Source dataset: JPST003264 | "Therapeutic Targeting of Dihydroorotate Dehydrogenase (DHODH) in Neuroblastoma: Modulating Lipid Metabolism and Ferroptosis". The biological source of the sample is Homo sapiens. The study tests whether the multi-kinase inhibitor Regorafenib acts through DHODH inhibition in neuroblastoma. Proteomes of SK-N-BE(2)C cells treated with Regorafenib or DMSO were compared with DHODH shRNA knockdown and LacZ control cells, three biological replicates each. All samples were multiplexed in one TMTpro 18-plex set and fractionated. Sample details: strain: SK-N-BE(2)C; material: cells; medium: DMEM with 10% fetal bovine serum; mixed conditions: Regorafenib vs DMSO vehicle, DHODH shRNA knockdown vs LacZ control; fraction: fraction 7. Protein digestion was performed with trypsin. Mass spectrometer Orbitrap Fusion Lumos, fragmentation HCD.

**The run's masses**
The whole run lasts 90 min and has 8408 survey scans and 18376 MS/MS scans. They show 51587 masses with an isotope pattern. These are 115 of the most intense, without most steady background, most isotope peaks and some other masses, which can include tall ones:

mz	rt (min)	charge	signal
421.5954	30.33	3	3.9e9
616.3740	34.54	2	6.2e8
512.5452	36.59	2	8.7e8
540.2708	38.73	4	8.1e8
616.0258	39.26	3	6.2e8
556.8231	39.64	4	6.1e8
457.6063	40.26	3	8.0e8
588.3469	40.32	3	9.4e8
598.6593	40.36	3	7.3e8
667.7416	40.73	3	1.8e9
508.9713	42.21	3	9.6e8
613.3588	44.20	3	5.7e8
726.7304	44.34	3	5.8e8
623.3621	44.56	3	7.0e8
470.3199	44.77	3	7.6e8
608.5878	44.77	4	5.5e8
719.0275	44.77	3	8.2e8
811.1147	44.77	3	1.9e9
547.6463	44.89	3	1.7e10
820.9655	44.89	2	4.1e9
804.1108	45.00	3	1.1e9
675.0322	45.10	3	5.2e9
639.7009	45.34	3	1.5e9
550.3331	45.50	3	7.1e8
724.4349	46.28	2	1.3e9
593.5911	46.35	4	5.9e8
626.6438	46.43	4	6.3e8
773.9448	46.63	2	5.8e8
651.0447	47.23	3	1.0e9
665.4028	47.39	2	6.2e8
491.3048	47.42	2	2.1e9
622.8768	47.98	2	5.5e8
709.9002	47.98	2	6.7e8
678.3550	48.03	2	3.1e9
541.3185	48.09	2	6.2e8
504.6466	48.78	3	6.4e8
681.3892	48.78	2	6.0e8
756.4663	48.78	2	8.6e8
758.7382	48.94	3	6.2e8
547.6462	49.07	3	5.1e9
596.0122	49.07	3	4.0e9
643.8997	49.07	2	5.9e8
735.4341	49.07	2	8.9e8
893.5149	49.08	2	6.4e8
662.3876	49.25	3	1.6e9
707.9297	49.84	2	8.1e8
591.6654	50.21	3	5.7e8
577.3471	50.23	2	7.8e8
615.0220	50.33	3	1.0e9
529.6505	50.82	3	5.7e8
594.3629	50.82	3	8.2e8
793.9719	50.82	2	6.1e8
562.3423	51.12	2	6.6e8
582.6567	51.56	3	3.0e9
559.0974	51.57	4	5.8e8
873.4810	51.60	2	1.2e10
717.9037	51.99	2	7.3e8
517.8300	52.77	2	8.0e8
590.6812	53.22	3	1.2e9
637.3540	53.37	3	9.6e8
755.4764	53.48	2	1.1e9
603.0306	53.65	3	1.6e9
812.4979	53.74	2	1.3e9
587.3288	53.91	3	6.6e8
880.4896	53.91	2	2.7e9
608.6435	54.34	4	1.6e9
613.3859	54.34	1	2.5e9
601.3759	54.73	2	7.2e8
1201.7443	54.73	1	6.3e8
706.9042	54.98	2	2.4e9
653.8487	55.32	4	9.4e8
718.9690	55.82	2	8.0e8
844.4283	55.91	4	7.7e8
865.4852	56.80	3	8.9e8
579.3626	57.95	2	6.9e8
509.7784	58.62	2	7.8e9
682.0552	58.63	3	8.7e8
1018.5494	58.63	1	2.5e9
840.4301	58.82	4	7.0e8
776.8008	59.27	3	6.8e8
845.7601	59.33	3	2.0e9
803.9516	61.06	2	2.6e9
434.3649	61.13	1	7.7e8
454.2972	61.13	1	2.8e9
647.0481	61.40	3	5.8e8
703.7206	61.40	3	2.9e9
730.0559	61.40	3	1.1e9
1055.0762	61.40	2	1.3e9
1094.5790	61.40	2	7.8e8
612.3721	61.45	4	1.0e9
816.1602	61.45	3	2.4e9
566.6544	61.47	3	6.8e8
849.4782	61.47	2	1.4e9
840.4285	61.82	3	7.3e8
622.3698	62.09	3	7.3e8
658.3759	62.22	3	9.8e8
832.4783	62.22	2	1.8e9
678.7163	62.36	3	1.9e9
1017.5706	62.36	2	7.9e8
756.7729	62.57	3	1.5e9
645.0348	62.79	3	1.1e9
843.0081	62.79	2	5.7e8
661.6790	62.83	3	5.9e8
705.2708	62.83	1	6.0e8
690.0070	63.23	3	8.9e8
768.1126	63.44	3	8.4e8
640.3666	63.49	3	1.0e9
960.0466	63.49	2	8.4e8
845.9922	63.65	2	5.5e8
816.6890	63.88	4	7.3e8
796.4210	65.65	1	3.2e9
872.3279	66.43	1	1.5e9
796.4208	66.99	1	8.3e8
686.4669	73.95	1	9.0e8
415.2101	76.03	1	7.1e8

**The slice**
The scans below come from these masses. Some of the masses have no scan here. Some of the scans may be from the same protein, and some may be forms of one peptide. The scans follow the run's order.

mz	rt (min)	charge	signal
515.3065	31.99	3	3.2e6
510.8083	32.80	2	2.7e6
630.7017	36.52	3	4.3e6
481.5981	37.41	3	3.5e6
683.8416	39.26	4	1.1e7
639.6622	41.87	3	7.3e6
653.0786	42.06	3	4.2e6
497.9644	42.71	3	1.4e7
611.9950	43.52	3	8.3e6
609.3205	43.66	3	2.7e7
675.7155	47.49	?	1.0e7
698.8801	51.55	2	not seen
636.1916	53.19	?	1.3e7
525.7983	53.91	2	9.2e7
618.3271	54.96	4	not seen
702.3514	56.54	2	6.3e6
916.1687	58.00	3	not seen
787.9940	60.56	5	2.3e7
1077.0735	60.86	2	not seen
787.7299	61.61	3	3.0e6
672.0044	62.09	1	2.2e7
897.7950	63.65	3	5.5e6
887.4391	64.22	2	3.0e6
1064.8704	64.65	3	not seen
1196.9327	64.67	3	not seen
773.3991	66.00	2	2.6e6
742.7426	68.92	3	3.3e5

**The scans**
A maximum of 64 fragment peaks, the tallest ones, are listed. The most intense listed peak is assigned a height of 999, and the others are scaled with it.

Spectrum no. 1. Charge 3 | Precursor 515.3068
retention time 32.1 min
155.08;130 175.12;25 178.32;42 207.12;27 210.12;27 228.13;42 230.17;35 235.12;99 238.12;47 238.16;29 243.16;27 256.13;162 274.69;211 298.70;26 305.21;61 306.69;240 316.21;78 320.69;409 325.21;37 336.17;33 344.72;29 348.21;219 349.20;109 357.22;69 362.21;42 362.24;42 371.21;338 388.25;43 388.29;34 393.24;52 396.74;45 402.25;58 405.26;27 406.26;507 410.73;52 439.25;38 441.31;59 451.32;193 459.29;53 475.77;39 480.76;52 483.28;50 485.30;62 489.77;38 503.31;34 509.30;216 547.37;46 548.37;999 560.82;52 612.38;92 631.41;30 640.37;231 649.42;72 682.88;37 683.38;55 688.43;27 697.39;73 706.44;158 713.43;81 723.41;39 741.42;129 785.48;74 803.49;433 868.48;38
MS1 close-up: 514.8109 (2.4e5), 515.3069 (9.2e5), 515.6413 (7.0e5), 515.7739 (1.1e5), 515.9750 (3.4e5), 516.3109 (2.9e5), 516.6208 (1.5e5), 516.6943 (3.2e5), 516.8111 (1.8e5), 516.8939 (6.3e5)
Candidate sequences:
1. [+304.2071]-TPHTPGTPK[+304.2071] (prob. 99%)
Protein: Microtubule-associated protein 2 (MAP2, P11137)
Assignments: y1 = 451.32, y2 = 548.37, y2^2+ = 274.69, y3 = 649.42, y3^2+ = 325.21, y4 = 706.44, y5 = 803.49, y5^2+ = 402.25, b1 = 406.26, b2 = 503.31, b3 = 640.37, b3^2+ = 320.69, b4 = 741.42, b4^2+ = 371.21, y3-H2O = 631.41, y3-H2O^2+ = 316.21, y4-H2O = 688.43, y4-H2O^2+ = 344.72, y5-H2O = 785.48, y5-H2O^2+ = 393.24, y8-H2O^2+ = 560.82, b2-H2O = 485.30, b4-H2O = 723.41, b4-H2O^2+ = 362.21, b5-H2O^2+ = 410.73, b6-H2O^2+ = 439.25, b7-H2O^2+ = 489.77, a3 = 612.38, a4 = 713.43, precursor-H2O^3+ = 509.30, int PG = 155.08, int PH-CO = 207.12, int PH = 235.12, int TPG-H2O = 238.12, int TPG = 256.13, int PHT = 336.17, intact tag = 305.21

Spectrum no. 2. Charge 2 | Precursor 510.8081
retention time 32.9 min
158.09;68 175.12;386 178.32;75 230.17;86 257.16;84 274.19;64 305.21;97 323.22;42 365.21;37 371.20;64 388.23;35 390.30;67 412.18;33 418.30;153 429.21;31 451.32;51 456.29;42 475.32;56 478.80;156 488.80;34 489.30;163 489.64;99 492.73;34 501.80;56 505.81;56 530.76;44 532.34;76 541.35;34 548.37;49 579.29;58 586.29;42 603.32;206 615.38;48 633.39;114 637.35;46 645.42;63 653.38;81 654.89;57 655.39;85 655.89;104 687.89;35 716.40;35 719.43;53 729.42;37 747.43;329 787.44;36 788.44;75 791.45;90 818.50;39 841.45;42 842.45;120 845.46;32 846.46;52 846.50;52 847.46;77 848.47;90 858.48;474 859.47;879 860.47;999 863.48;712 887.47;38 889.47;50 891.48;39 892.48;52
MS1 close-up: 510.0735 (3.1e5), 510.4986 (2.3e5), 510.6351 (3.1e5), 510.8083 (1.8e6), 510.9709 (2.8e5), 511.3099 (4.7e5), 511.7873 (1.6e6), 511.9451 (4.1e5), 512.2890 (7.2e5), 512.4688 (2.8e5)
Candidate sequences:
1. [+304.2071]-IGGTNVR (prob. 99%)
Protein: Eukaryotic initiation factor 4A-II (EIF4A2, Q14240) (or a close relative)
Assignments: y1 = 175.12, y2 = 274.19, y3 = 388.23, y6 = 603.32, b1 = 418.30, b2 = 475.32, b3 = 532.34, b4 = 633.39, b5 = 747.43, b6 = 846.50, y1-NH3 = 158.09, y2-NH3 = 257.16, y3-NH3 = 371.20, y6-NH3 = 586.29, b4-H2O = 615.38, b5-H2O = 729.42, a1 = 390.30, a5 = 719.43, a6 = 818.50, precursor-H2O^2+ = 501.80, intact tag = 305.21

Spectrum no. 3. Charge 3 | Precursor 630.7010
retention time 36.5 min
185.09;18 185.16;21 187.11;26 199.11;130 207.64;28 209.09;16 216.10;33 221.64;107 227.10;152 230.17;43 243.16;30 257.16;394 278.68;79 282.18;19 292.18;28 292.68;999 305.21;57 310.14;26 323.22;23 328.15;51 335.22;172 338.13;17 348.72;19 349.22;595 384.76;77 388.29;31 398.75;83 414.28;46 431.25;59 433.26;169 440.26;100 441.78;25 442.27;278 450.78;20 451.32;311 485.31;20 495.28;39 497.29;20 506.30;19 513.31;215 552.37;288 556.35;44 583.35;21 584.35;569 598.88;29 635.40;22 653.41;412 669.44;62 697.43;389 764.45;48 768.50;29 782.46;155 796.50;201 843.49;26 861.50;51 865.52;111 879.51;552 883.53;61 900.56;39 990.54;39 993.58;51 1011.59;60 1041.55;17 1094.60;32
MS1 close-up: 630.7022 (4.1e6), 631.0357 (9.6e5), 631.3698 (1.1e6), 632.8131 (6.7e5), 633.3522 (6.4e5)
Candidate sequences:
1. [+304.2071]-HAALVSQPETTK[+304.2071] (prob. 99%)
Protein: Microtubule-associated protein 2 (MAP2, P11137)
Assignments: y1 = 451.32, y2 = 552.37, y3 = 653.41, y4 = 782.46, y5 = 879.51, y5^2+ = 440.26, y7 = 1094.60, b1 = 442.27, b1^2+ = 221.64, b2 = 513.31, b2^2+ = 257.16, b3 = 584.35, b3^2+ = 292.68, b4 = 697.43, b4^2+ = 349.22, b5 = 796.50, b5^2+ = 398.75, b6 = 883.53, b7 = 1011.59, b7^2+ = 506.30, y3-H2O = 635.40, y4-H2O = 764.45, y5-H2O = 861.50, y5-H2O^2+ = 431.25, y6-NH3 = 990.54, y6-H2O^2+ = 495.28, b6-H2O = 865.52, b6-H2O^2+ = 433.26, b7-H2O = 993.58, b7-H2O^2+ = 497.29, a1 = 414.28, a2 = 485.31, a3 = 556.35, a4 = 669.44, a5 = 768.50, int VS = 187.11, int PE-CO = 199.11, int PE-H2O = 209.09, int SQ = 216.10, int PE = 227.10, int PET-H2O = 310.14, int PET = 328.15, intact tag = 305.21

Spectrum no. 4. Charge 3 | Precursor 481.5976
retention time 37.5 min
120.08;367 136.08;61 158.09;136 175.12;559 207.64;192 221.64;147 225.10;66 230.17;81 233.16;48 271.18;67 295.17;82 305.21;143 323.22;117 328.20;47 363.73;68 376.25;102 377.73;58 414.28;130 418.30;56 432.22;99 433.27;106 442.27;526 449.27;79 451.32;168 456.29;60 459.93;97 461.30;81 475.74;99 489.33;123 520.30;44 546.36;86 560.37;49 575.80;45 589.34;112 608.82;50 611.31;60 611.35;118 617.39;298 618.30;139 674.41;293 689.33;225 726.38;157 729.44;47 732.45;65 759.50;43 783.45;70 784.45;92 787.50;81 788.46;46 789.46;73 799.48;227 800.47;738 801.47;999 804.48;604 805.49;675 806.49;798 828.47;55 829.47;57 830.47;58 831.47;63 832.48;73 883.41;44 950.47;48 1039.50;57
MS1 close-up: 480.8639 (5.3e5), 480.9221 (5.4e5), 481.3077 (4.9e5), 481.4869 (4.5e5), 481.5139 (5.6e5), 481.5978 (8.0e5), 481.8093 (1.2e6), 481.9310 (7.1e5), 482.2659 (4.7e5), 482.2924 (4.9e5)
Candidate sequences:
1. [+304.2071]-VGVGHAGEWAR (prob. 99%)
Protein: DNA-3-methyladenine glycosylase (MPG, P29372)
Assignments: y1 = 175.12, y5 = 618.30, y6 = 689.33, y8 = 883.41, y10 = 1039.50, b2 = 461.30, b3 = 560.37, b4 = 617.39, b5^2+ = 377.73, y1-NH3 = 158.09, intact tag = 305.21

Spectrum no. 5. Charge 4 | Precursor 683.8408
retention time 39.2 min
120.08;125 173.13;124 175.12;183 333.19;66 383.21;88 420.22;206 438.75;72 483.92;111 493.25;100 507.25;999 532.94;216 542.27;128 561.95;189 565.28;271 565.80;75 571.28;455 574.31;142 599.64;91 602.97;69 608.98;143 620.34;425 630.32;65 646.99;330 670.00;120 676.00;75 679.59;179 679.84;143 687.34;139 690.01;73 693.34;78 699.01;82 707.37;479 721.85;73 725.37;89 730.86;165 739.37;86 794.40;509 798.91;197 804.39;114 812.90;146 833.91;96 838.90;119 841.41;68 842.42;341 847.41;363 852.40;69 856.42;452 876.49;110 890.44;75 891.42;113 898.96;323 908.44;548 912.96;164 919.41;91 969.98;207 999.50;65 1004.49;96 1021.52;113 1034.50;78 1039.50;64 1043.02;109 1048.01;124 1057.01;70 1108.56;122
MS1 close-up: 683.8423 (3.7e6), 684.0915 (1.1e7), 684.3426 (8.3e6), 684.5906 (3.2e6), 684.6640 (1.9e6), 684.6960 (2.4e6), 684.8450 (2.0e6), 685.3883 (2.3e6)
Candidate sequences:
1. [+304.2071]-RGVSGDRDENSFSLNSSISSSAR (prob. 99%)
Protein: Microtubule-associated protein 2 (MAP2, P11137)
Assignments: y1 = 175.12, y3 = 333.19, y4 = 420.22, y5 = 507.25, y6 = 620.34, y7 = 707.37, y8 = 794.40, y9 = 908.44, y10 = 1021.52, y11 = 1108.56, b6 = 876.49, b6^2+ = 438.75, b8^2+ = 574.31, b8^3+ = 383.21, b11^2+ = 739.37, b11^3+ = 493.25, b12^2+ = 812.90, b12^3+ = 542.27, b13^2+ = 856.42, b13^3+ = 571.28, b14^2+ = 912.96, b14^3+ = 608.98, b15^2+ = 969.98, b15^3+ = 646.99, b16^3+ = 676.00, b17^2+ = 1057.01, y9-H2O = 890.44, y9-NH3 = 891.42, y10-NH3 = 1004.49, b8-NH3^2+ = 565.80, b9-NH3^2+ = 630.32, b10-NH3^2+ = 687.34, b11-NH3^2+ = 730.86, b12-NH3^2+ = 804.39, b13-H2O^2+ = 847.41, b17-H2O^2+ = 1048.01, precursor-NH3^4+ = 679.59, imm(F) = 120.08, precursor-NH3^4+ iso1 = 679.84

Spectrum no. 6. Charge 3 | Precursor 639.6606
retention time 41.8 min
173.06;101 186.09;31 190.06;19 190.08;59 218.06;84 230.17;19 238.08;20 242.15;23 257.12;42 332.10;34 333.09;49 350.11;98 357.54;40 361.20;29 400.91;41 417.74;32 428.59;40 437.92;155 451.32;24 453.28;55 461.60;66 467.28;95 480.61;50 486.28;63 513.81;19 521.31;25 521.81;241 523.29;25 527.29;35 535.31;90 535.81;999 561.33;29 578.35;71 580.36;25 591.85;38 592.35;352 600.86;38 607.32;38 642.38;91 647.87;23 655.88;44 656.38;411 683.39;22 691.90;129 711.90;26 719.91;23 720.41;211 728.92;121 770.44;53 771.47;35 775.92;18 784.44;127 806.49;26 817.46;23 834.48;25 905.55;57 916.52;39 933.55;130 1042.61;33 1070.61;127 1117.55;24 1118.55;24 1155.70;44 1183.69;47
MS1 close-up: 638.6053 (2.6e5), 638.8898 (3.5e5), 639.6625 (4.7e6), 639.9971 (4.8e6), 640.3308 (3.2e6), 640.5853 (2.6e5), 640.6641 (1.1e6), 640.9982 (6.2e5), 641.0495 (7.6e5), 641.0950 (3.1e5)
Candidate sequences:
1. [+304.2071]-MREIVHIQAGQC[+57.0215]GN (prob. 50%)
2. [+304.2071]-MREIVHLQAGQC[+57.0215]GN (prob. 50%)
Protein: Tubulin beta-4B chain (TUBB4B, P68371) (or a close relative)
Assignments, assuming the first: y2 = 190.08, y3 = 350.11, b2 = 592.35, b3^2+ = 361.20, b4 = 834.48, b4^2+ = 417.74, b5 = 933.55, b5^2+ = 467.28, b6 = 1070.61, b6^2+ = 535.81, b7 = 1183.69, b8^2+ = 656.38, b9^2+ = 691.90, b10^2+ = 720.41, b11^2+ = 784.44, y2-NH3 = 173.06, y3-H2O = 332.10, y3-NH3 = 333.09, b4-NH3 = 817.46, b5-NH3 = 916.52, b6-NH3^2+ = 527.29, b8-NH3^2+ = 647.87, b9-NH3^2+ = 683.39, b10-NH3^2+ = 711.90, b11-NH3^2+ = 775.92, a4 = 806.49, a5 = 905.55, a6 = 1042.61, a7 = 1155.70, int GQ = 186.09, int C[+57.0215]G-CO = 190.06, int C[+57.0215]G = 218.06, int IQ = 242.15, int QAG = 257.12

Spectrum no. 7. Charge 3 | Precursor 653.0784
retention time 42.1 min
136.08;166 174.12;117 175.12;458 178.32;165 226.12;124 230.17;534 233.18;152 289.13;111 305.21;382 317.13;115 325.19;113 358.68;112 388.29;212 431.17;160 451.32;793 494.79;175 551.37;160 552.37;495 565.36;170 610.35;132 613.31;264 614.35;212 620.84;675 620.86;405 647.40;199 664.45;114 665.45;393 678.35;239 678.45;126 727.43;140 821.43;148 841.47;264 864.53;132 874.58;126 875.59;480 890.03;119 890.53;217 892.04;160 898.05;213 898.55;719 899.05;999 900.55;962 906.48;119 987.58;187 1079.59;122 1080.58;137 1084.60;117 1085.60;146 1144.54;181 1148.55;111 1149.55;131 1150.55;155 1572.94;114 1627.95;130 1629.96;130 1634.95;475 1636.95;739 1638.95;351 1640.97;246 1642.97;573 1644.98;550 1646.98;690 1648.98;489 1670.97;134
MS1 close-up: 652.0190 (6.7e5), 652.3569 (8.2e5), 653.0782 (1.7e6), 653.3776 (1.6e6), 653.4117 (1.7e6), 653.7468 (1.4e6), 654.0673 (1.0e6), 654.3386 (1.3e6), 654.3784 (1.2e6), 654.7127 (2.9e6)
Candidate sequences:
1. [+304.2071]-EK[+304.2071]LEELK[+304.2071]R (prob. 60%)
2. something unlisted (prob. 40%)
Protein: Putative RNA-binding protein Luc7-like 2 (LUC7L2, Q9Y383), if the peptide is right
Assignments: y1 = 175.12, b5-H2O^2+ = 610.35, precursor-NH3^3+ = 647.40, intact tag = 305.21

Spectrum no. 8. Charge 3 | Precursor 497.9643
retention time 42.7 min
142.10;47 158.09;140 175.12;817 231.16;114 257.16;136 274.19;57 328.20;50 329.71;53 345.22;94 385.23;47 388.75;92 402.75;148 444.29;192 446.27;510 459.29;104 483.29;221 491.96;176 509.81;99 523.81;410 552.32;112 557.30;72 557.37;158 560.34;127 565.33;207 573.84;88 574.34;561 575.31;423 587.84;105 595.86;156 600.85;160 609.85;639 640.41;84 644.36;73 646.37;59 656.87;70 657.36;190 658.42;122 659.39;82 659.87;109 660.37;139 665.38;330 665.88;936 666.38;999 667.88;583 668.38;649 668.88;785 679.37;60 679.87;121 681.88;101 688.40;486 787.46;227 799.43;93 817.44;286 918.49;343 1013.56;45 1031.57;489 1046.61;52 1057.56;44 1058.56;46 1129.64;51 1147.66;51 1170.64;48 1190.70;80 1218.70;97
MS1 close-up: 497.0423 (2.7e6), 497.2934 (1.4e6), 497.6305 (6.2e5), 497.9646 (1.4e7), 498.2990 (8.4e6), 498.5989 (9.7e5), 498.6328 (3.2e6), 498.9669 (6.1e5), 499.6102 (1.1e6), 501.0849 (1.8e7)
Candidate sequences:
1. [+304.2071]-RLTELETAVR (prob. 99%)
Protein: Dynactin subunit 2 (DCTN2, Q13561)
Assignments: y1 = 175.12, y2 = 274.19, y3 = 345.22, y4 = 446.27, y5 = 575.31, y6 = 688.40, y7 = 817.44, y8 = 918.49, y9 = 1031.57, b1^2+ = 231.16, b4^2+ = 402.75, b5^2+ = 459.29, b6 = 1046.61, b6^2+ = 523.81, b7 = 1147.66, b7^2+ = 574.34, b8 = 1218.70, b8^2+ = 609.85, b9^2+ = 659.39, y1-NH3 = 158.09, y2-NH3 = 257.16, y3-NH3 = 328.20, y5-H2O = 557.30, y7-H2O = 799.43, y9-H2O = 1013.56, b2-NH3 = 557.37, b3-NH3 = 658.42, b3-NH3^2+ = 329.71, b4-NH3 = 787.46, b7-H2O^2+ = 565.33, b8-H2O^2+ = 600.85, a8 = 1190.70, precursor-H2O^3+ = 491.96

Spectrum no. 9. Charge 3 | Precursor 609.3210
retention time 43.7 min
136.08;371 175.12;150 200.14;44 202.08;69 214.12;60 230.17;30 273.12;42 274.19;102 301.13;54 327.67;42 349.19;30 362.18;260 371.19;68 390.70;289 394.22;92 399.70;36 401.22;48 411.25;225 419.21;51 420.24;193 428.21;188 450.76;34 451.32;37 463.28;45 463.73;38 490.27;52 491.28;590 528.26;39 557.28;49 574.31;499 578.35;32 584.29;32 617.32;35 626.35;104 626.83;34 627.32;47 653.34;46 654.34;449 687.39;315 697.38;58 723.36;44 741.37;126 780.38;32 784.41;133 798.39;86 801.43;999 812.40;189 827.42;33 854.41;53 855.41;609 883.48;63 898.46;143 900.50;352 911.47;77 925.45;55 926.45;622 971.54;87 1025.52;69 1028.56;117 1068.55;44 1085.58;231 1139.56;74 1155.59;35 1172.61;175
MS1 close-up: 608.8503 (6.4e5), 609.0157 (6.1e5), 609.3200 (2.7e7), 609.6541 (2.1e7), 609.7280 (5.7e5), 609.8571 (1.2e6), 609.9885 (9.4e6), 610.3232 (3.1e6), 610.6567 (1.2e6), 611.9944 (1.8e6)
Candidate sequences:
1. [+304.2071]-DAYSGGAVNLYHVR (prob. 99%)
Protein: Proteasome subunit beta type-5 (PSMB5, P28074)
Assignments: y1 = 175.12, y2 = 274.19, y3 = 411.25, y4 = 574.31, y5 = 687.39, y6 = 801.43, y6^2+ = 401.22, y7 = 900.50, y7^2+ = 450.76, y8 = 971.54, y9 = 1028.56, y10 = 1085.58, y11 = 1172.61, b1 = 420.24, b2 = 491.28, b3 = 654.34, b4 = 741.37, b5 = 798.39, b6 = 855.41, b7 = 926.45, b8 = 1025.52, b9 = 1139.56, y3-NH3 = 394.22, y4-NH3 = 557.28, y6-NH3 = 784.41, y7-NH3 = 883.48, y10-NH3 = 1068.55, y11-NH3 = 1155.59, b4-H2O = 723.36, b5-H2O = 780.38, a2 = 463.28, a3 = 626.35, a6 = 827.42, a7 = 898.46, int SGG = 202.08, int VN = 214.12, int SGGA = 273.12, int YH = 301.13, int NLYH = 528.26, imm(Y) = 136.08

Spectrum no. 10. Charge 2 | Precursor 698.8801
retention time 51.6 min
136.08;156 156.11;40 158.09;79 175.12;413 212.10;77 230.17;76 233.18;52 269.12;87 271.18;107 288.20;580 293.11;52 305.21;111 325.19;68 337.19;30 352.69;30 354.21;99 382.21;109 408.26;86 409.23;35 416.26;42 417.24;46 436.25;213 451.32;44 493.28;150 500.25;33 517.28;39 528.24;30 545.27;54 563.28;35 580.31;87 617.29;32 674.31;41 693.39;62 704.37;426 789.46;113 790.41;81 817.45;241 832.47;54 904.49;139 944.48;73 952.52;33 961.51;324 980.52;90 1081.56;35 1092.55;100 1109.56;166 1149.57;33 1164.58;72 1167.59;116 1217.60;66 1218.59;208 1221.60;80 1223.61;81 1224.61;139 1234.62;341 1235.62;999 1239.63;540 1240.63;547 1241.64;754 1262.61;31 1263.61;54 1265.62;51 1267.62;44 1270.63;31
Candidate sequences:
1. [+304.2071]-MGPNIYELR (prob. 99%)
Protein: Protein NipSnap homolog 1 (NIPSNAP1, Q9BPW8)
Assignments: y1 = 175.12, y2 = 288.20, y3 = 417.24, y4 = 580.31, y5 = 693.39, y7 = 904.49, y8 = 961.51, b1 = 436.25, b2 = 493.28, b4 = 704.37, b5 = 817.45, b6 = 980.52, b7 = 1109.56, y1-NH3 = 158.09, y2-NH3 = 271.18, y4-NH3 = 563.28, y6-NH3 = 790.41, y8-NH3 = 944.48, a1 = 408.26, a5 = 789.46, a6 = 952.52, a7 = 1081.56, int GPN = 269.12, int PNI = 325.19, int GPNI = 382.21, int PNIYE = 617.29, imm(Y) = 136.08, intact tag = 305.21

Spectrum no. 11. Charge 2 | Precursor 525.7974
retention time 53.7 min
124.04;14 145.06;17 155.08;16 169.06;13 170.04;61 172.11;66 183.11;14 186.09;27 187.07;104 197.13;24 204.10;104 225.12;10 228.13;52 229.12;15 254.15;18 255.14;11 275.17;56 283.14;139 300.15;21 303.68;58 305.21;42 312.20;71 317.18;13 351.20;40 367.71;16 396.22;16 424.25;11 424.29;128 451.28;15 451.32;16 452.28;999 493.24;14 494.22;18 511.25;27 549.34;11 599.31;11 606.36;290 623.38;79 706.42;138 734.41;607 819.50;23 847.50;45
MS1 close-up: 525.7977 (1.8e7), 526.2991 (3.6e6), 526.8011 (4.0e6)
Candidate sequences:
1. [+304.2071]-FPGQLNA (prob. 95%)
Protein: Tubulin beta-4B chain (TUBB4B, P68371) (or a close relative)
Assignments: y2 = 204.10, y3 = 317.18, y6 = 599.31, b1 = 452.28, b2 = 549.34, b3 = 606.36, b4 = 734.41, b5 = 847.50, y2-H2O = 186.09, y2-NH3 = 187.07, y3-NH3 = 300.15, a1 = 424.29, a4 = 706.42, a5 = 819.50, int PG = 155.08, int LN = 228.13, int PGQ = 283.14, int PGQL = 396.22, intact tag = 305.21

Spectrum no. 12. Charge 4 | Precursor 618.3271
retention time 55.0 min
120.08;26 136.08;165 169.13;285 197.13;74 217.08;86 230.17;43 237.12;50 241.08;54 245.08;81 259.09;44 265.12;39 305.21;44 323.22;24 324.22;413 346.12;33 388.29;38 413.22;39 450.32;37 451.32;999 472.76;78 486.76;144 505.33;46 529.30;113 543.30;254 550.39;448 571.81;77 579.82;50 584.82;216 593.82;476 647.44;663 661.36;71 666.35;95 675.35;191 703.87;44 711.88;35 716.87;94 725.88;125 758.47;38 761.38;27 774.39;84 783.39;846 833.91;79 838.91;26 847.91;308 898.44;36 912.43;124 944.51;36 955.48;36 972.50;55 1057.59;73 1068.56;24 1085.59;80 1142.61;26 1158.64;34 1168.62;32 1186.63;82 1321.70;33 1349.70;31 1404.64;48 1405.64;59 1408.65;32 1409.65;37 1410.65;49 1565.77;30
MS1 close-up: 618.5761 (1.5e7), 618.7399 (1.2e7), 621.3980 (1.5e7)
Candidate sequences:
1. [+304.2071]-RGFC[+57.0215]FITYTDEEPVK[+304.2071] (prob. 99%)
Protein: Heterogeneous nuclear ribonucleoprotein D-like (HNRNPDL, O14979)
Assignments: y1 = 451.32, y2 = 550.39, y3 = 647.44, y3^2+ = 324.22, b4^2+ = 413.22, b5 = 972.50, b5^2+ = 486.76, b6 = 1085.59, b6^2+ = 543.30, b7 = 1186.63, b7^2+ = 593.82, b8 = 1349.70, b8^2+ = 675.35, b9^2+ = 725.88, b10 = 1565.77, b10^2+ = 783.39, b11^2+ = 847.91, b12^2+ = 912.43, y4-H2O = 758.47, b5-NH3 = 955.48, b6-NH3 = 1068.56, b7-H2O = 1168.62, b7-H2O^2+ = 584.82, b8-H2O^2+ = 666.35, b9-H2O^2+ = 716.87, b10-H2O^2+ = 774.39, b11-H2O^2+ = 838.91, a5 = 944.51, a6 = 1057.59, a7 = 1158.64, a8 = 1321.70, int PV-CO = 169.13, int PV = 197.13, int TD = 217.08, int TY-CO = 237.12, int EE-H2O = 241.08, int DE = 245.08, int EE = 259.09, int TY = 265.12, int TDE = 346.12, imm(F) = 120.08, imm(Y) = 136.08, intact tag = 305.21

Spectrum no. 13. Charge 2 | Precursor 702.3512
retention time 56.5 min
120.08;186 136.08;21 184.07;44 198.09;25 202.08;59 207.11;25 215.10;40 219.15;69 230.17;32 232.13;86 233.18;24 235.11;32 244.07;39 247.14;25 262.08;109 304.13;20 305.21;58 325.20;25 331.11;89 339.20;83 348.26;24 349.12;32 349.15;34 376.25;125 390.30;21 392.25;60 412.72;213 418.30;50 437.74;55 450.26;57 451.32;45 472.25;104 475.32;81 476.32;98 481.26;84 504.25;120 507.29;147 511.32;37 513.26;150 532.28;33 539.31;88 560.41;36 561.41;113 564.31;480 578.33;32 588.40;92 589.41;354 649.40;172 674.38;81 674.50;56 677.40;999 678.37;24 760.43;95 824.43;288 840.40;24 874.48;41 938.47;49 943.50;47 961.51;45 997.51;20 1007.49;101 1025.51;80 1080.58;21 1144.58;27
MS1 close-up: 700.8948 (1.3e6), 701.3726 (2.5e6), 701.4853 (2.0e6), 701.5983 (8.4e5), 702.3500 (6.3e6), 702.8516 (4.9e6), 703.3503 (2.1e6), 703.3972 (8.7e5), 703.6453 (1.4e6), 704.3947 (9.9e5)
Candidate sequences:
1. [+304.2071]-AMGIM[+15.9949]NSFVN (prob. 99%)
Protein: Histone H2B type 3-B (H2BC26, Q8N257) (or a close relative)
Assignments: y2 = 232.13, b1 = 376.25, b2 = 507.29, b3 = 564.31, b4 = 677.40, b5 = 824.43, b6 = 938.47, b7 = 1025.51, y2-NH3 = 215.10, b5-CH4SO = 760.43, b6-CH4SO = 874.48, b7-CH4SO = 961.51, b7-H2O = 1007.49, a1 = 348.26, a4 = 649.40, a7 = 997.51, int NS-H2O = 184.07, int NS = 202.08, int SF-CO = 207.11, int FV-CO = 219.15, int SF = 235.11, int FV = 247.14, int M[+15.9949]N = 262.08, int M[+15.9949]NS-H2O = 331.11, int M[+15.9949]NS = 349.12, int NSF = 349.15, imm(F) = 120.08, intact tag = 305.21

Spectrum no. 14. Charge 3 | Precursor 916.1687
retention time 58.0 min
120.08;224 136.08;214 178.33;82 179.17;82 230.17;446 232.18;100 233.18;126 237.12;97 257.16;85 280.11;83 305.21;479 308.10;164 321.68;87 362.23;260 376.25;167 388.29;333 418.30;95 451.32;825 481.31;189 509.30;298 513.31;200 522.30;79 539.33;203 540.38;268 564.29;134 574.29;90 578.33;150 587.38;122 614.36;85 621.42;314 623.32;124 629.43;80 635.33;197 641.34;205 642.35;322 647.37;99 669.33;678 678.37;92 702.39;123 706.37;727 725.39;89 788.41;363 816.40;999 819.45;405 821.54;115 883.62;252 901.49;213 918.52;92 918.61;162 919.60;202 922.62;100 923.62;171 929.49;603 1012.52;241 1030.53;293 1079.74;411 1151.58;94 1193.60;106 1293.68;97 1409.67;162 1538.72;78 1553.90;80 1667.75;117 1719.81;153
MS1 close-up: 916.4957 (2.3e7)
Candidate sequences:
1. [+304.2071]-GFC[+57.0215]FITYTDEEPVK[+304.2071]K[+304.2071] (prob. 99%)
Protein: Heterogeneous nuclear ribonucleoprotein D-like (HNRNPDL, O14979)
Assignments: y1 = 451.32, y2 = 883.62, y4 = 1079.74, y4^2+ = 540.38, y8 = 1553.90, b1 = 362.23, b2 = 509.30, b3 = 669.33, b4 = 816.40, b5 = 929.49, b6 = 1030.53, b7 = 1193.60, b9 = 1409.67, b10 = 1538.72, b11 = 1667.75, b6-H2O = 1012.52, a2 = 481.31, a3 = 641.34, a4 = 788.41, a5 = 901.49, int FC[+57.0215]-CO = 280.11, int FC[+57.0215] = 308.10, int PVK[+304.2071] = 629.43, imm(F) = 120.08, imm(Y) = 136.08, intact tag = 305.21
Likely interfering peptide: [+304.2071]-SGDAAIVEM[+15.9949]VPGK[+304.2071]PM[+15.9949]C[+57.0215]VESFSQYPPLGR (4+), giving y5 = 539.33, b3 = 564.29, b4 = 635.33, y6 = 702.39, b5 = 706.37, b6 = 819.45, b7 = 918.52, y10 = 1151.58

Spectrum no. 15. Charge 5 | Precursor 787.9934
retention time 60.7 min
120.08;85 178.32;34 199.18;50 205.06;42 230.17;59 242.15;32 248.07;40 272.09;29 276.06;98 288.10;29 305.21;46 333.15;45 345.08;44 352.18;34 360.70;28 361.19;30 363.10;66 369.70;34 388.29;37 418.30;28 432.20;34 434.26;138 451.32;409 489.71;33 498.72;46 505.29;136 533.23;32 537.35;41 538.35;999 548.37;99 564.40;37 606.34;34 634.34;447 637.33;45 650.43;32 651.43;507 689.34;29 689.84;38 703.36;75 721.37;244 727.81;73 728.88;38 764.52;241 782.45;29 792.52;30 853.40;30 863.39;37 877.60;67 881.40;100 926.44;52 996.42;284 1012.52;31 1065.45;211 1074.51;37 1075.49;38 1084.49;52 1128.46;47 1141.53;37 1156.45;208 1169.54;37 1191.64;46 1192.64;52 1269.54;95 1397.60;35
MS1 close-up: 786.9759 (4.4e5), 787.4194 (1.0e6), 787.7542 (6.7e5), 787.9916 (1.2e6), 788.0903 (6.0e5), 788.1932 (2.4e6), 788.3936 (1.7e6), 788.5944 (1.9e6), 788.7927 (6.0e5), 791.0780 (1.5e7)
Candidate sequences:
1. [+304.2071]-EAESC[+57.0215]DC[+57.0215]LQGFQLTHSLGGGTGSGM[+15.9949]GTLLISK[+304.2071] (prob. 60%)
2. [+304.2071]-EAESC[+57.0215]DC[+57.0215]LQGFQLTHSLGGGTGSGM[+15.9949]GTLLLSK[+304.2071] (prob. 35%)
Protein: Tubulin beta-4B chain (TUBB4B, P68371) (or a close relative)
Assignments, assuming the first: y1 = 451.32, y2 = 538.35, y3 = 651.43, y4 = 764.52, y5 = 877.60, b1 = 434.26, b2 = 505.29, b3 = 634.34, b4 = 721.37, b5 = 881.40, b6 = 996.42, b7 = 1156.45, b8 = 1269.54, b9 = 1397.60, b16^2+ = 1084.49, b18^2+ = 1169.54, b4-H2O = 703.36, b5-H2O = 863.39, b16-H2O^2+ = 1075.49, a3 = 606.34, a5 = 853.40, a7 = 1128.46, int GM[+15.9949] = 205.06, int LQ = 242.15, int SC[+57.0215] = 248.07, int C[+57.0215]D = 276.06, int QGF = 333.15, int SC[+57.0215]D-H2O = 345.08, int SC[+57.0215]D = 363.10, imm(F) = 120.08, intact tag = 305.21

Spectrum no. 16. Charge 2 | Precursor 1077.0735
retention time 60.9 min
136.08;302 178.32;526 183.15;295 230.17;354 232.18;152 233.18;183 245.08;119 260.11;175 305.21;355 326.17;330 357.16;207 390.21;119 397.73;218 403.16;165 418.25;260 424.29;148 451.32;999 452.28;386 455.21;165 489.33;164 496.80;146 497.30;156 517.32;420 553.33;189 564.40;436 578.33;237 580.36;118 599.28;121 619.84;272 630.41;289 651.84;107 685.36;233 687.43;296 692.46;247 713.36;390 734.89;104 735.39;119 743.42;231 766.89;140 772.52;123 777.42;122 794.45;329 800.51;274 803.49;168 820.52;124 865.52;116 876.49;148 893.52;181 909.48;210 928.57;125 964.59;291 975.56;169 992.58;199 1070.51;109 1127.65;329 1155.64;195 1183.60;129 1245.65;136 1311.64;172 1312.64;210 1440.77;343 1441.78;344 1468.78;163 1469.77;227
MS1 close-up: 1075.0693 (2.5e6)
Candidate sequences:
1. [+304.2071]-FTC[+57.0215]PVC[+57.0215]LEVYEK[+304.2071] (prob. 90%)
Protein: E3 ubiquitin-protein ligase RNF114 (RNF114, Q9Y508)
Assignments: y1 = 451.32, y2 = 580.36, y3 = 743.42, y9 = 1440.77, b1 = 452.28, b2 = 553.33, b3 = 713.36, b5 = 909.48, b8 = 1311.64, a1 = 424.29, a3 = 685.36, int C[+57.0215]PV = 357.16, int C[+57.0215]LE = 403.16, int PVC[+57.0215]LE = 599.28, imm(Y) = 136.08, intact tag = 305.21, b8 iso1 = 1312.64, y9 iso1 = 1441.78

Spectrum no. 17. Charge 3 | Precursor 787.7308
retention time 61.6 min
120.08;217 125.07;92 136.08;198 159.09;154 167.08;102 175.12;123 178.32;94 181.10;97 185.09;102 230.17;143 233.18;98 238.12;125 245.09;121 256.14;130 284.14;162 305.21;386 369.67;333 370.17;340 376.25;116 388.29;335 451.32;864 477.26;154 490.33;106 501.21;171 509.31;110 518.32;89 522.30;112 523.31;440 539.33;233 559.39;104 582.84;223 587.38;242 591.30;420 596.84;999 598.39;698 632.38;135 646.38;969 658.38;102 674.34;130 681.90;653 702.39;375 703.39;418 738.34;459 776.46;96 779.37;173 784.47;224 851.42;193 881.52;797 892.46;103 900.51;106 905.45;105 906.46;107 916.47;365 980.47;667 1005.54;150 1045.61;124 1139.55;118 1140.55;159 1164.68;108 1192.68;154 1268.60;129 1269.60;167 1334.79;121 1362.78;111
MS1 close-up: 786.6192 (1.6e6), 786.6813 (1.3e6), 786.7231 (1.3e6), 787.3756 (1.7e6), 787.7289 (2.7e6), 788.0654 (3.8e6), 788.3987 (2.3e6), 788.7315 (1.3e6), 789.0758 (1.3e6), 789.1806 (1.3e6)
Candidate sequences: no reliable match

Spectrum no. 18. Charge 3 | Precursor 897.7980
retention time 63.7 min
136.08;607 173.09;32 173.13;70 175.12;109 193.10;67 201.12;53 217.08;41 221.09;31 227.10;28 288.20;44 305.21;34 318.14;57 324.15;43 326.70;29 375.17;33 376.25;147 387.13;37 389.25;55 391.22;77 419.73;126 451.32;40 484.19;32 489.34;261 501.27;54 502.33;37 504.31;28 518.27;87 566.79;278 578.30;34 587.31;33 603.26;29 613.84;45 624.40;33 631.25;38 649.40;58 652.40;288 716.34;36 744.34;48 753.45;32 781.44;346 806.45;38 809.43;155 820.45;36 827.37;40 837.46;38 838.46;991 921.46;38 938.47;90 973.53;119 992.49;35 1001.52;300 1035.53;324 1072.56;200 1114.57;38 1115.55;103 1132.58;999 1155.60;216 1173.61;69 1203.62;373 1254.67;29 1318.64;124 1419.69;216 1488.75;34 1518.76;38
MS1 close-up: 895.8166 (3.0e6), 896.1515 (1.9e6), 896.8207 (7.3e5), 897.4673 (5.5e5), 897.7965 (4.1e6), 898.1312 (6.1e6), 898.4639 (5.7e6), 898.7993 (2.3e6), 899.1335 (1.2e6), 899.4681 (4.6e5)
Candidate sequences:
1. [+304.2071]-ALYEGYATVTDAPPEC[+57.0215]FLTLR (prob. 90%)
Protein: Dipeptidyl peptidase 3 (DPP3, Q9NY33)
Assignments: y1 = 175.12, y2 = 288.20, y3 = 389.25, y4 = 502.33, y5 = 649.40, y6 = 809.43, y7 = 938.47, y8 = 1035.53, y8^2+ = 518.27, y9 = 1132.58, y9^2+ = 566.79, y10 = 1203.62, y11 = 1318.64, y12 = 1419.69, y13 = 1518.76, b1 = 376.25, b2 = 489.34, b3 = 652.40, b4 = 781.44, b5 = 838.46, b6 = 1001.52, b7 = 1072.56, b8 = 1173.61, b11 = 1488.75, y9-H2O = 1114.57, y9-NH3 = 1115.55, b5-H2O = 820.45, b8-H2O = 1155.60, b9-H2O = 1254.67, a3 = 624.40, a4 = 753.45, a6 = 973.53, int AT = 173.09, int TV-CO = 173.13, int GY-CO = 193.10, int TV = 201.12, int TD = 217.08, int GY = 221.09, int PE = 227.10, int PPE = 324.15, int PEC[+57.0215] = 387.13, int PPEC[+57.0215] = 484.19, int PPEC[+57.0215]F = 631.25, int PPEC[+57.0215]FL = 744.34, imm(Y) = 136.08, intact tag = 305.21

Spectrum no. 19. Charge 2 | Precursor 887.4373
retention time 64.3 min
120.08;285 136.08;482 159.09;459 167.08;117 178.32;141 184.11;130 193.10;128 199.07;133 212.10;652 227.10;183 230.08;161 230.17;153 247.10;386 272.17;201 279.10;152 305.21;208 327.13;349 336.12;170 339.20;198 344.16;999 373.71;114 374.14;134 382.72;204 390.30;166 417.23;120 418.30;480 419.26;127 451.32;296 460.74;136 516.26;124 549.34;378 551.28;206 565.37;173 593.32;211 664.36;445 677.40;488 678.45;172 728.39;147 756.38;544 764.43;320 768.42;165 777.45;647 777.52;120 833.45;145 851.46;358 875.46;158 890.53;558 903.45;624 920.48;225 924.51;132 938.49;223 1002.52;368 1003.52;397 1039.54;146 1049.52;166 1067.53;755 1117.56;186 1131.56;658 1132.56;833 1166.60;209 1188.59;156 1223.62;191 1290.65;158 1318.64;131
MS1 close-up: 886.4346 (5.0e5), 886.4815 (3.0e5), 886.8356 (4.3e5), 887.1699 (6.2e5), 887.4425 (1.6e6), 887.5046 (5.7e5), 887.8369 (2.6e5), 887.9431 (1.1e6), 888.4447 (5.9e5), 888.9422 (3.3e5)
Candidate sequences:
1. [+304.2071]-NSSYFVEWIPNN (prob. 99%)
Protein: Tubulin beta-4B chain (TUBB4B, P68371) (or a close relative)
Assignments: y2 = 247.10, y3 = 344.16, b1 = 419.26, b3 = 593.32, b4 = 756.38, b5 = 903.45, b6 = 1002.52, b7 = 1131.56, y2-NH3 = 230.08, y3-NH3 = 327.13, a4 = 728.39, a5 = 875.46, imm(F) = 120.08, imm(Y) = 136.08, imm(W) = 159.09, intact tag = 305.21, b6 iso1 = 1003.52, b7 iso1 = 1132.56

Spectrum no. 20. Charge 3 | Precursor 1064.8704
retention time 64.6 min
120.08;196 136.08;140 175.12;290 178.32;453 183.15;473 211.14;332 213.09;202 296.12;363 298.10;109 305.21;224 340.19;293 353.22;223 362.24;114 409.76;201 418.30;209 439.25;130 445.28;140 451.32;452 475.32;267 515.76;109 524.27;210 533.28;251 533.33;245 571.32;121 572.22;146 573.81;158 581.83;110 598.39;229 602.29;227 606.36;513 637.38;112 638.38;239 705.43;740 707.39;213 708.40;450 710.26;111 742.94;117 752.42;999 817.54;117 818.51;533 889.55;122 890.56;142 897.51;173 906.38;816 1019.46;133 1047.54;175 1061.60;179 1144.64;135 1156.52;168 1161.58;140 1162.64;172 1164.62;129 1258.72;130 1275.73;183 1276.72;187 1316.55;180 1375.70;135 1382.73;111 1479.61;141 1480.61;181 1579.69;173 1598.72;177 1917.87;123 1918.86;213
Candidate sequences:
1. [+304.2071]-GIMVLAGDTLPIEVYC[+57.0215]HLPVMC[+57.0215]EDR (prob. 99%)
Protein: H/ACA ribonucleoprotein complex subunit 2 (NHP2, Q9NX24)
Assignments: y1 = 175.12, y5 = 710.26, y7 = 906.38, y8 = 1019.46, y9 = 1156.52, y10 = 1316.55, y11 = 1479.61, y15 = 1917.87, b1 = 362.24, b2 = 475.32, b3 = 606.36, b4 = 705.43, b5 = 818.51, b6 = 889.55, b8 = 1061.60, b9 = 1162.64, b10 = 1275.73, b9-H2O = 1144.64, int PIE = 340.19, int PIEV = 439.25, imm(Y) = 136.08, intact tag = 305.21, b10 iso1 = 1276.72, y11 iso1 = 1480.61, y15 iso1 = 1918.86

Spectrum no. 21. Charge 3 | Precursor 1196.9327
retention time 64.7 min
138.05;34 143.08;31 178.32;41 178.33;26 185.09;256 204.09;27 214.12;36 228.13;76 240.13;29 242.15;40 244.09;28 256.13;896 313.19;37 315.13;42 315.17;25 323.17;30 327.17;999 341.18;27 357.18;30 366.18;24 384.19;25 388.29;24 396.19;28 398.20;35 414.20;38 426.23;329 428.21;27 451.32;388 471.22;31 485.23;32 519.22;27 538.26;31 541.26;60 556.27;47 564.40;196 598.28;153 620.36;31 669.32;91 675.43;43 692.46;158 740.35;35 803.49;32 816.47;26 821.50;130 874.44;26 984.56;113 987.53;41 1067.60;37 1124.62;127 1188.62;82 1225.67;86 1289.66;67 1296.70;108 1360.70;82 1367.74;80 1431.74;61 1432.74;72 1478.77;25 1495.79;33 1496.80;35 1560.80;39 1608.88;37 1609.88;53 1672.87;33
Candidate sequences: none found

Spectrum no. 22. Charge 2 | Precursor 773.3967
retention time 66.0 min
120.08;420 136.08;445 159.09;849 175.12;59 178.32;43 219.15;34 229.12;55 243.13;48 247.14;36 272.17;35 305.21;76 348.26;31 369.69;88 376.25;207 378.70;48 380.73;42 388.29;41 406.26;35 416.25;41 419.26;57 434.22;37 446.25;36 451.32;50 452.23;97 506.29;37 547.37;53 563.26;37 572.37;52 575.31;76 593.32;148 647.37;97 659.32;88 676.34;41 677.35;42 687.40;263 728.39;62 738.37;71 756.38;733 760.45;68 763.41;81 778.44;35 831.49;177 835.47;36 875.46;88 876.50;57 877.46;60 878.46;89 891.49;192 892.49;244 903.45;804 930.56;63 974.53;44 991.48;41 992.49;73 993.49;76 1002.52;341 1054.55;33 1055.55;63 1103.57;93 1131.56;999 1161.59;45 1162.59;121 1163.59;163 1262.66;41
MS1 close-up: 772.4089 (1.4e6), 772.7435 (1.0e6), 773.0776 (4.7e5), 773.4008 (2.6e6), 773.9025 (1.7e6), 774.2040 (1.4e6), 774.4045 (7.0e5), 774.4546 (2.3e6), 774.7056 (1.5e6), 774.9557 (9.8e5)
Relative to scan 19, the neutral mass is about 228.08 Da lighter. Recurring here: scan 19's b1, b3, b4, b5, b6 and b7.
Candidate sequences:
1. [+304.2071]-NSSYFVEWIP (prob. 99%)
Protein: Tubulin beta-4B chain (TUBB4B, P68371) (or a close relative)
Assignments: b1 = 419.26, b2 = 506.29, b3 = 593.32, b4 = 756.38, b5 = 903.45, b6 = 1002.52, b7 = 1131.56, b3-H2O = 575.31, b4-H2O = 738.37, a4 = 728.39, a5 = 875.46, a6 = 974.53, a7 = 1103.57, int FV-CO = 219.15, int VE = 229.12, int FV = 247.14, imm(F) = 120.08, imm(Y) = 136.08, imm(W) = 159.09, intact tag = 305.21

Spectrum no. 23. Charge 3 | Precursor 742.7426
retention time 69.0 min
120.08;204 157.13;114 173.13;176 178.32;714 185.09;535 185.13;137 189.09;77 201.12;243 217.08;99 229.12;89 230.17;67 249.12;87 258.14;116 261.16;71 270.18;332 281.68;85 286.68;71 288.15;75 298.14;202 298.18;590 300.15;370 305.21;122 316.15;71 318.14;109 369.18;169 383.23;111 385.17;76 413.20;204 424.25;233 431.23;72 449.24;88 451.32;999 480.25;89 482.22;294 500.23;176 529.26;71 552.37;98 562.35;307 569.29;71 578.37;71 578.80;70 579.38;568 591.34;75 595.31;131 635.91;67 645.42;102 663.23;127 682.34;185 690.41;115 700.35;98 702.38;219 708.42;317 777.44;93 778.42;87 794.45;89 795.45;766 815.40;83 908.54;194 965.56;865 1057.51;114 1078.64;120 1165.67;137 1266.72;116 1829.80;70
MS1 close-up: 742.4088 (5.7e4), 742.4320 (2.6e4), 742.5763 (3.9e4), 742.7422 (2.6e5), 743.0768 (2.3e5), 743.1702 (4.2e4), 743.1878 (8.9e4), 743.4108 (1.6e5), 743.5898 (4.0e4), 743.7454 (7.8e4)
Candidate sequences:
1. [+42.0106]-AALDSLSLFTSLGLSEQK[+304.2071] (prob. 99%)
Protein: Glutamine--tRNA ligase (QARS1, P47897)
Assignments: y1 = 451.32, y2 = 579.38, y3 = 708.42, y4 = 795.45, y5 = 908.54, y6 = 965.56, y7 = 1078.64, y8 = 1165.67, y9 = 1266.72, b2 = 185.09, b3 = 298.18, b4 = 413.20, b5 = 500.23, b7 = 700.35, y2-NH3 = 562.35, y2-NH3^2+ = 281.68, y3-H2O = 690.41, y4-H2O = 777.44, y4-NH3 = 778.42, b5-H2O = 482.22, b6-H2O = 595.31, b7-H2O = 682.34, a3 = 270.18, int AL-CO = 157.13, int SL-CO = 173.13, int AL = 185.13, int TS = 189.09, int SL = 201.12, int SE = 217.08, int LD = 229.12, int FT = 249.12, int SLG = 258.14, int LF = 261.16, int SLS = 288.15, int LDS-H2O = 298.14, int ALD = 300.15, int LDS = 316.15, int SLFT = 449.24, imm(F) = 120.08, intact tag = 305.21

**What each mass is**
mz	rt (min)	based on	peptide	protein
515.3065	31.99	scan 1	[+304.2071]-TPHTPGTPK[+304.2071]	MAP2
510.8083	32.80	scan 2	[+304.2071]-IGGTNVR	EIF4A2 (or a close relative)
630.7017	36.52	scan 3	[+304.2071]-HAALVSQPETTK[+304.2071]	MAP2
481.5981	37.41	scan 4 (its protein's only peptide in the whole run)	[+304.2071]-VGVGHAGEWAR	MPG (rests on one peptide)
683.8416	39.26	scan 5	[+304.2071]-RGVSGDRDENSFSLNSSISSSAR	MAP2
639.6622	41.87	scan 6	[+304.2071]-MREIVHIQAGQC[+57.0215]GN (I or L uncertain)	TUBB4B (or a close relative)
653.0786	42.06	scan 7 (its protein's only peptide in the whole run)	[+304.2071]-EK[+304.2071]LEELK[+304.2071]R (uncertain)	LUC7L2, if the peptide is right (rests on one peptide)
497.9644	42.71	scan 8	[+304.2071]-RLTELETAVR	DCTN2
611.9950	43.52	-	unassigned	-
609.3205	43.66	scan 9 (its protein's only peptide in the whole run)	[+304.2071]-DAYSGGAVNLYHVR	PSMB5 (rests on one peptide)
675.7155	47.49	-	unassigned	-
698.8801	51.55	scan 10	[+304.2071]-MGPNIYELR	NIPSNAP1
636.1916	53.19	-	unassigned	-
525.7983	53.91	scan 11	[+304.2071]-FPGQLNA	TUBB4B (or a close relative)
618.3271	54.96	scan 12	[+304.2071]-RGFC[+57.0215]FITYTDEEPVK[+304.2071]	HNRNPDL
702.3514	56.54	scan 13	[+304.2071]-AMGIM[+15.9949]NSFVN	H2BC26 (or a close relative)
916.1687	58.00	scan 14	[+304.2071]-GFC[+57.0215]FITYTDEEPVK[+304.2071]K[+304.2071]	HNRNPDL
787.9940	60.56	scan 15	[+304.2071]-EAESC[+57.0215]DC[+57.0215]LQGFQLTHSLGGGTGSGM[+15.9949]GTLLISK[+304.2071] (I or L uncertain)	TUBB4B (or a close relative)
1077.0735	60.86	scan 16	[+304.2071]-FTC[+57.0215]PVC[+57.0215]LEVYEK[+304.2071]	RNF114
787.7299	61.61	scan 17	unassigned	-
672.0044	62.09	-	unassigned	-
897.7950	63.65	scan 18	[+304.2071]-ALYEGYATVTDAPPEC[+57.0215]FLTLR	DPP3
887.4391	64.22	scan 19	[+304.2071]-NSSYFVEWIPNN	TUBB4B (or a close relative)
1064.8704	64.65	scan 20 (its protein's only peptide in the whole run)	[+304.2071]-GIMVLAGDTLPIEVYC[+57.0215]HLPVMC[+57.0215]EDR	NHP2 (rests on one peptide)
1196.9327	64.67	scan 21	unassigned	-
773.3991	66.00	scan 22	[+304.2071]-NSSYFVEWIP	TUBB4B (or a close relative)
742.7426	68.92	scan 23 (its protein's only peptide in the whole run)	[+42.0106]-AALDSLSLFTSLGLSEQK[+304.2071]	QARS1 (rests on one peptide)

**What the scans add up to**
- Scans 1, 3 and 5: 3 peptides of Microtubule-associated protein 2 (MAP2, P11137). These scans cover residues 194-205, 1552-1574 and 1625-1633 of its 1827 residues.
- Scans 6, 11, 15, 19 and 22: 5 peptides of Tubulin beta-4B chain (TUBB4B, P68371). These scans cover residues 1-14, 123-154, 242-248 and 337-348 of its 445 residues. Each could also come from a close relative.
- Scans 12 and 14: 2 peptides of Heterogeneous nuclear ribonucleoprotein D-like (HNRNPDL, O14979). These scans cover residues 274-289 of its 420 residues.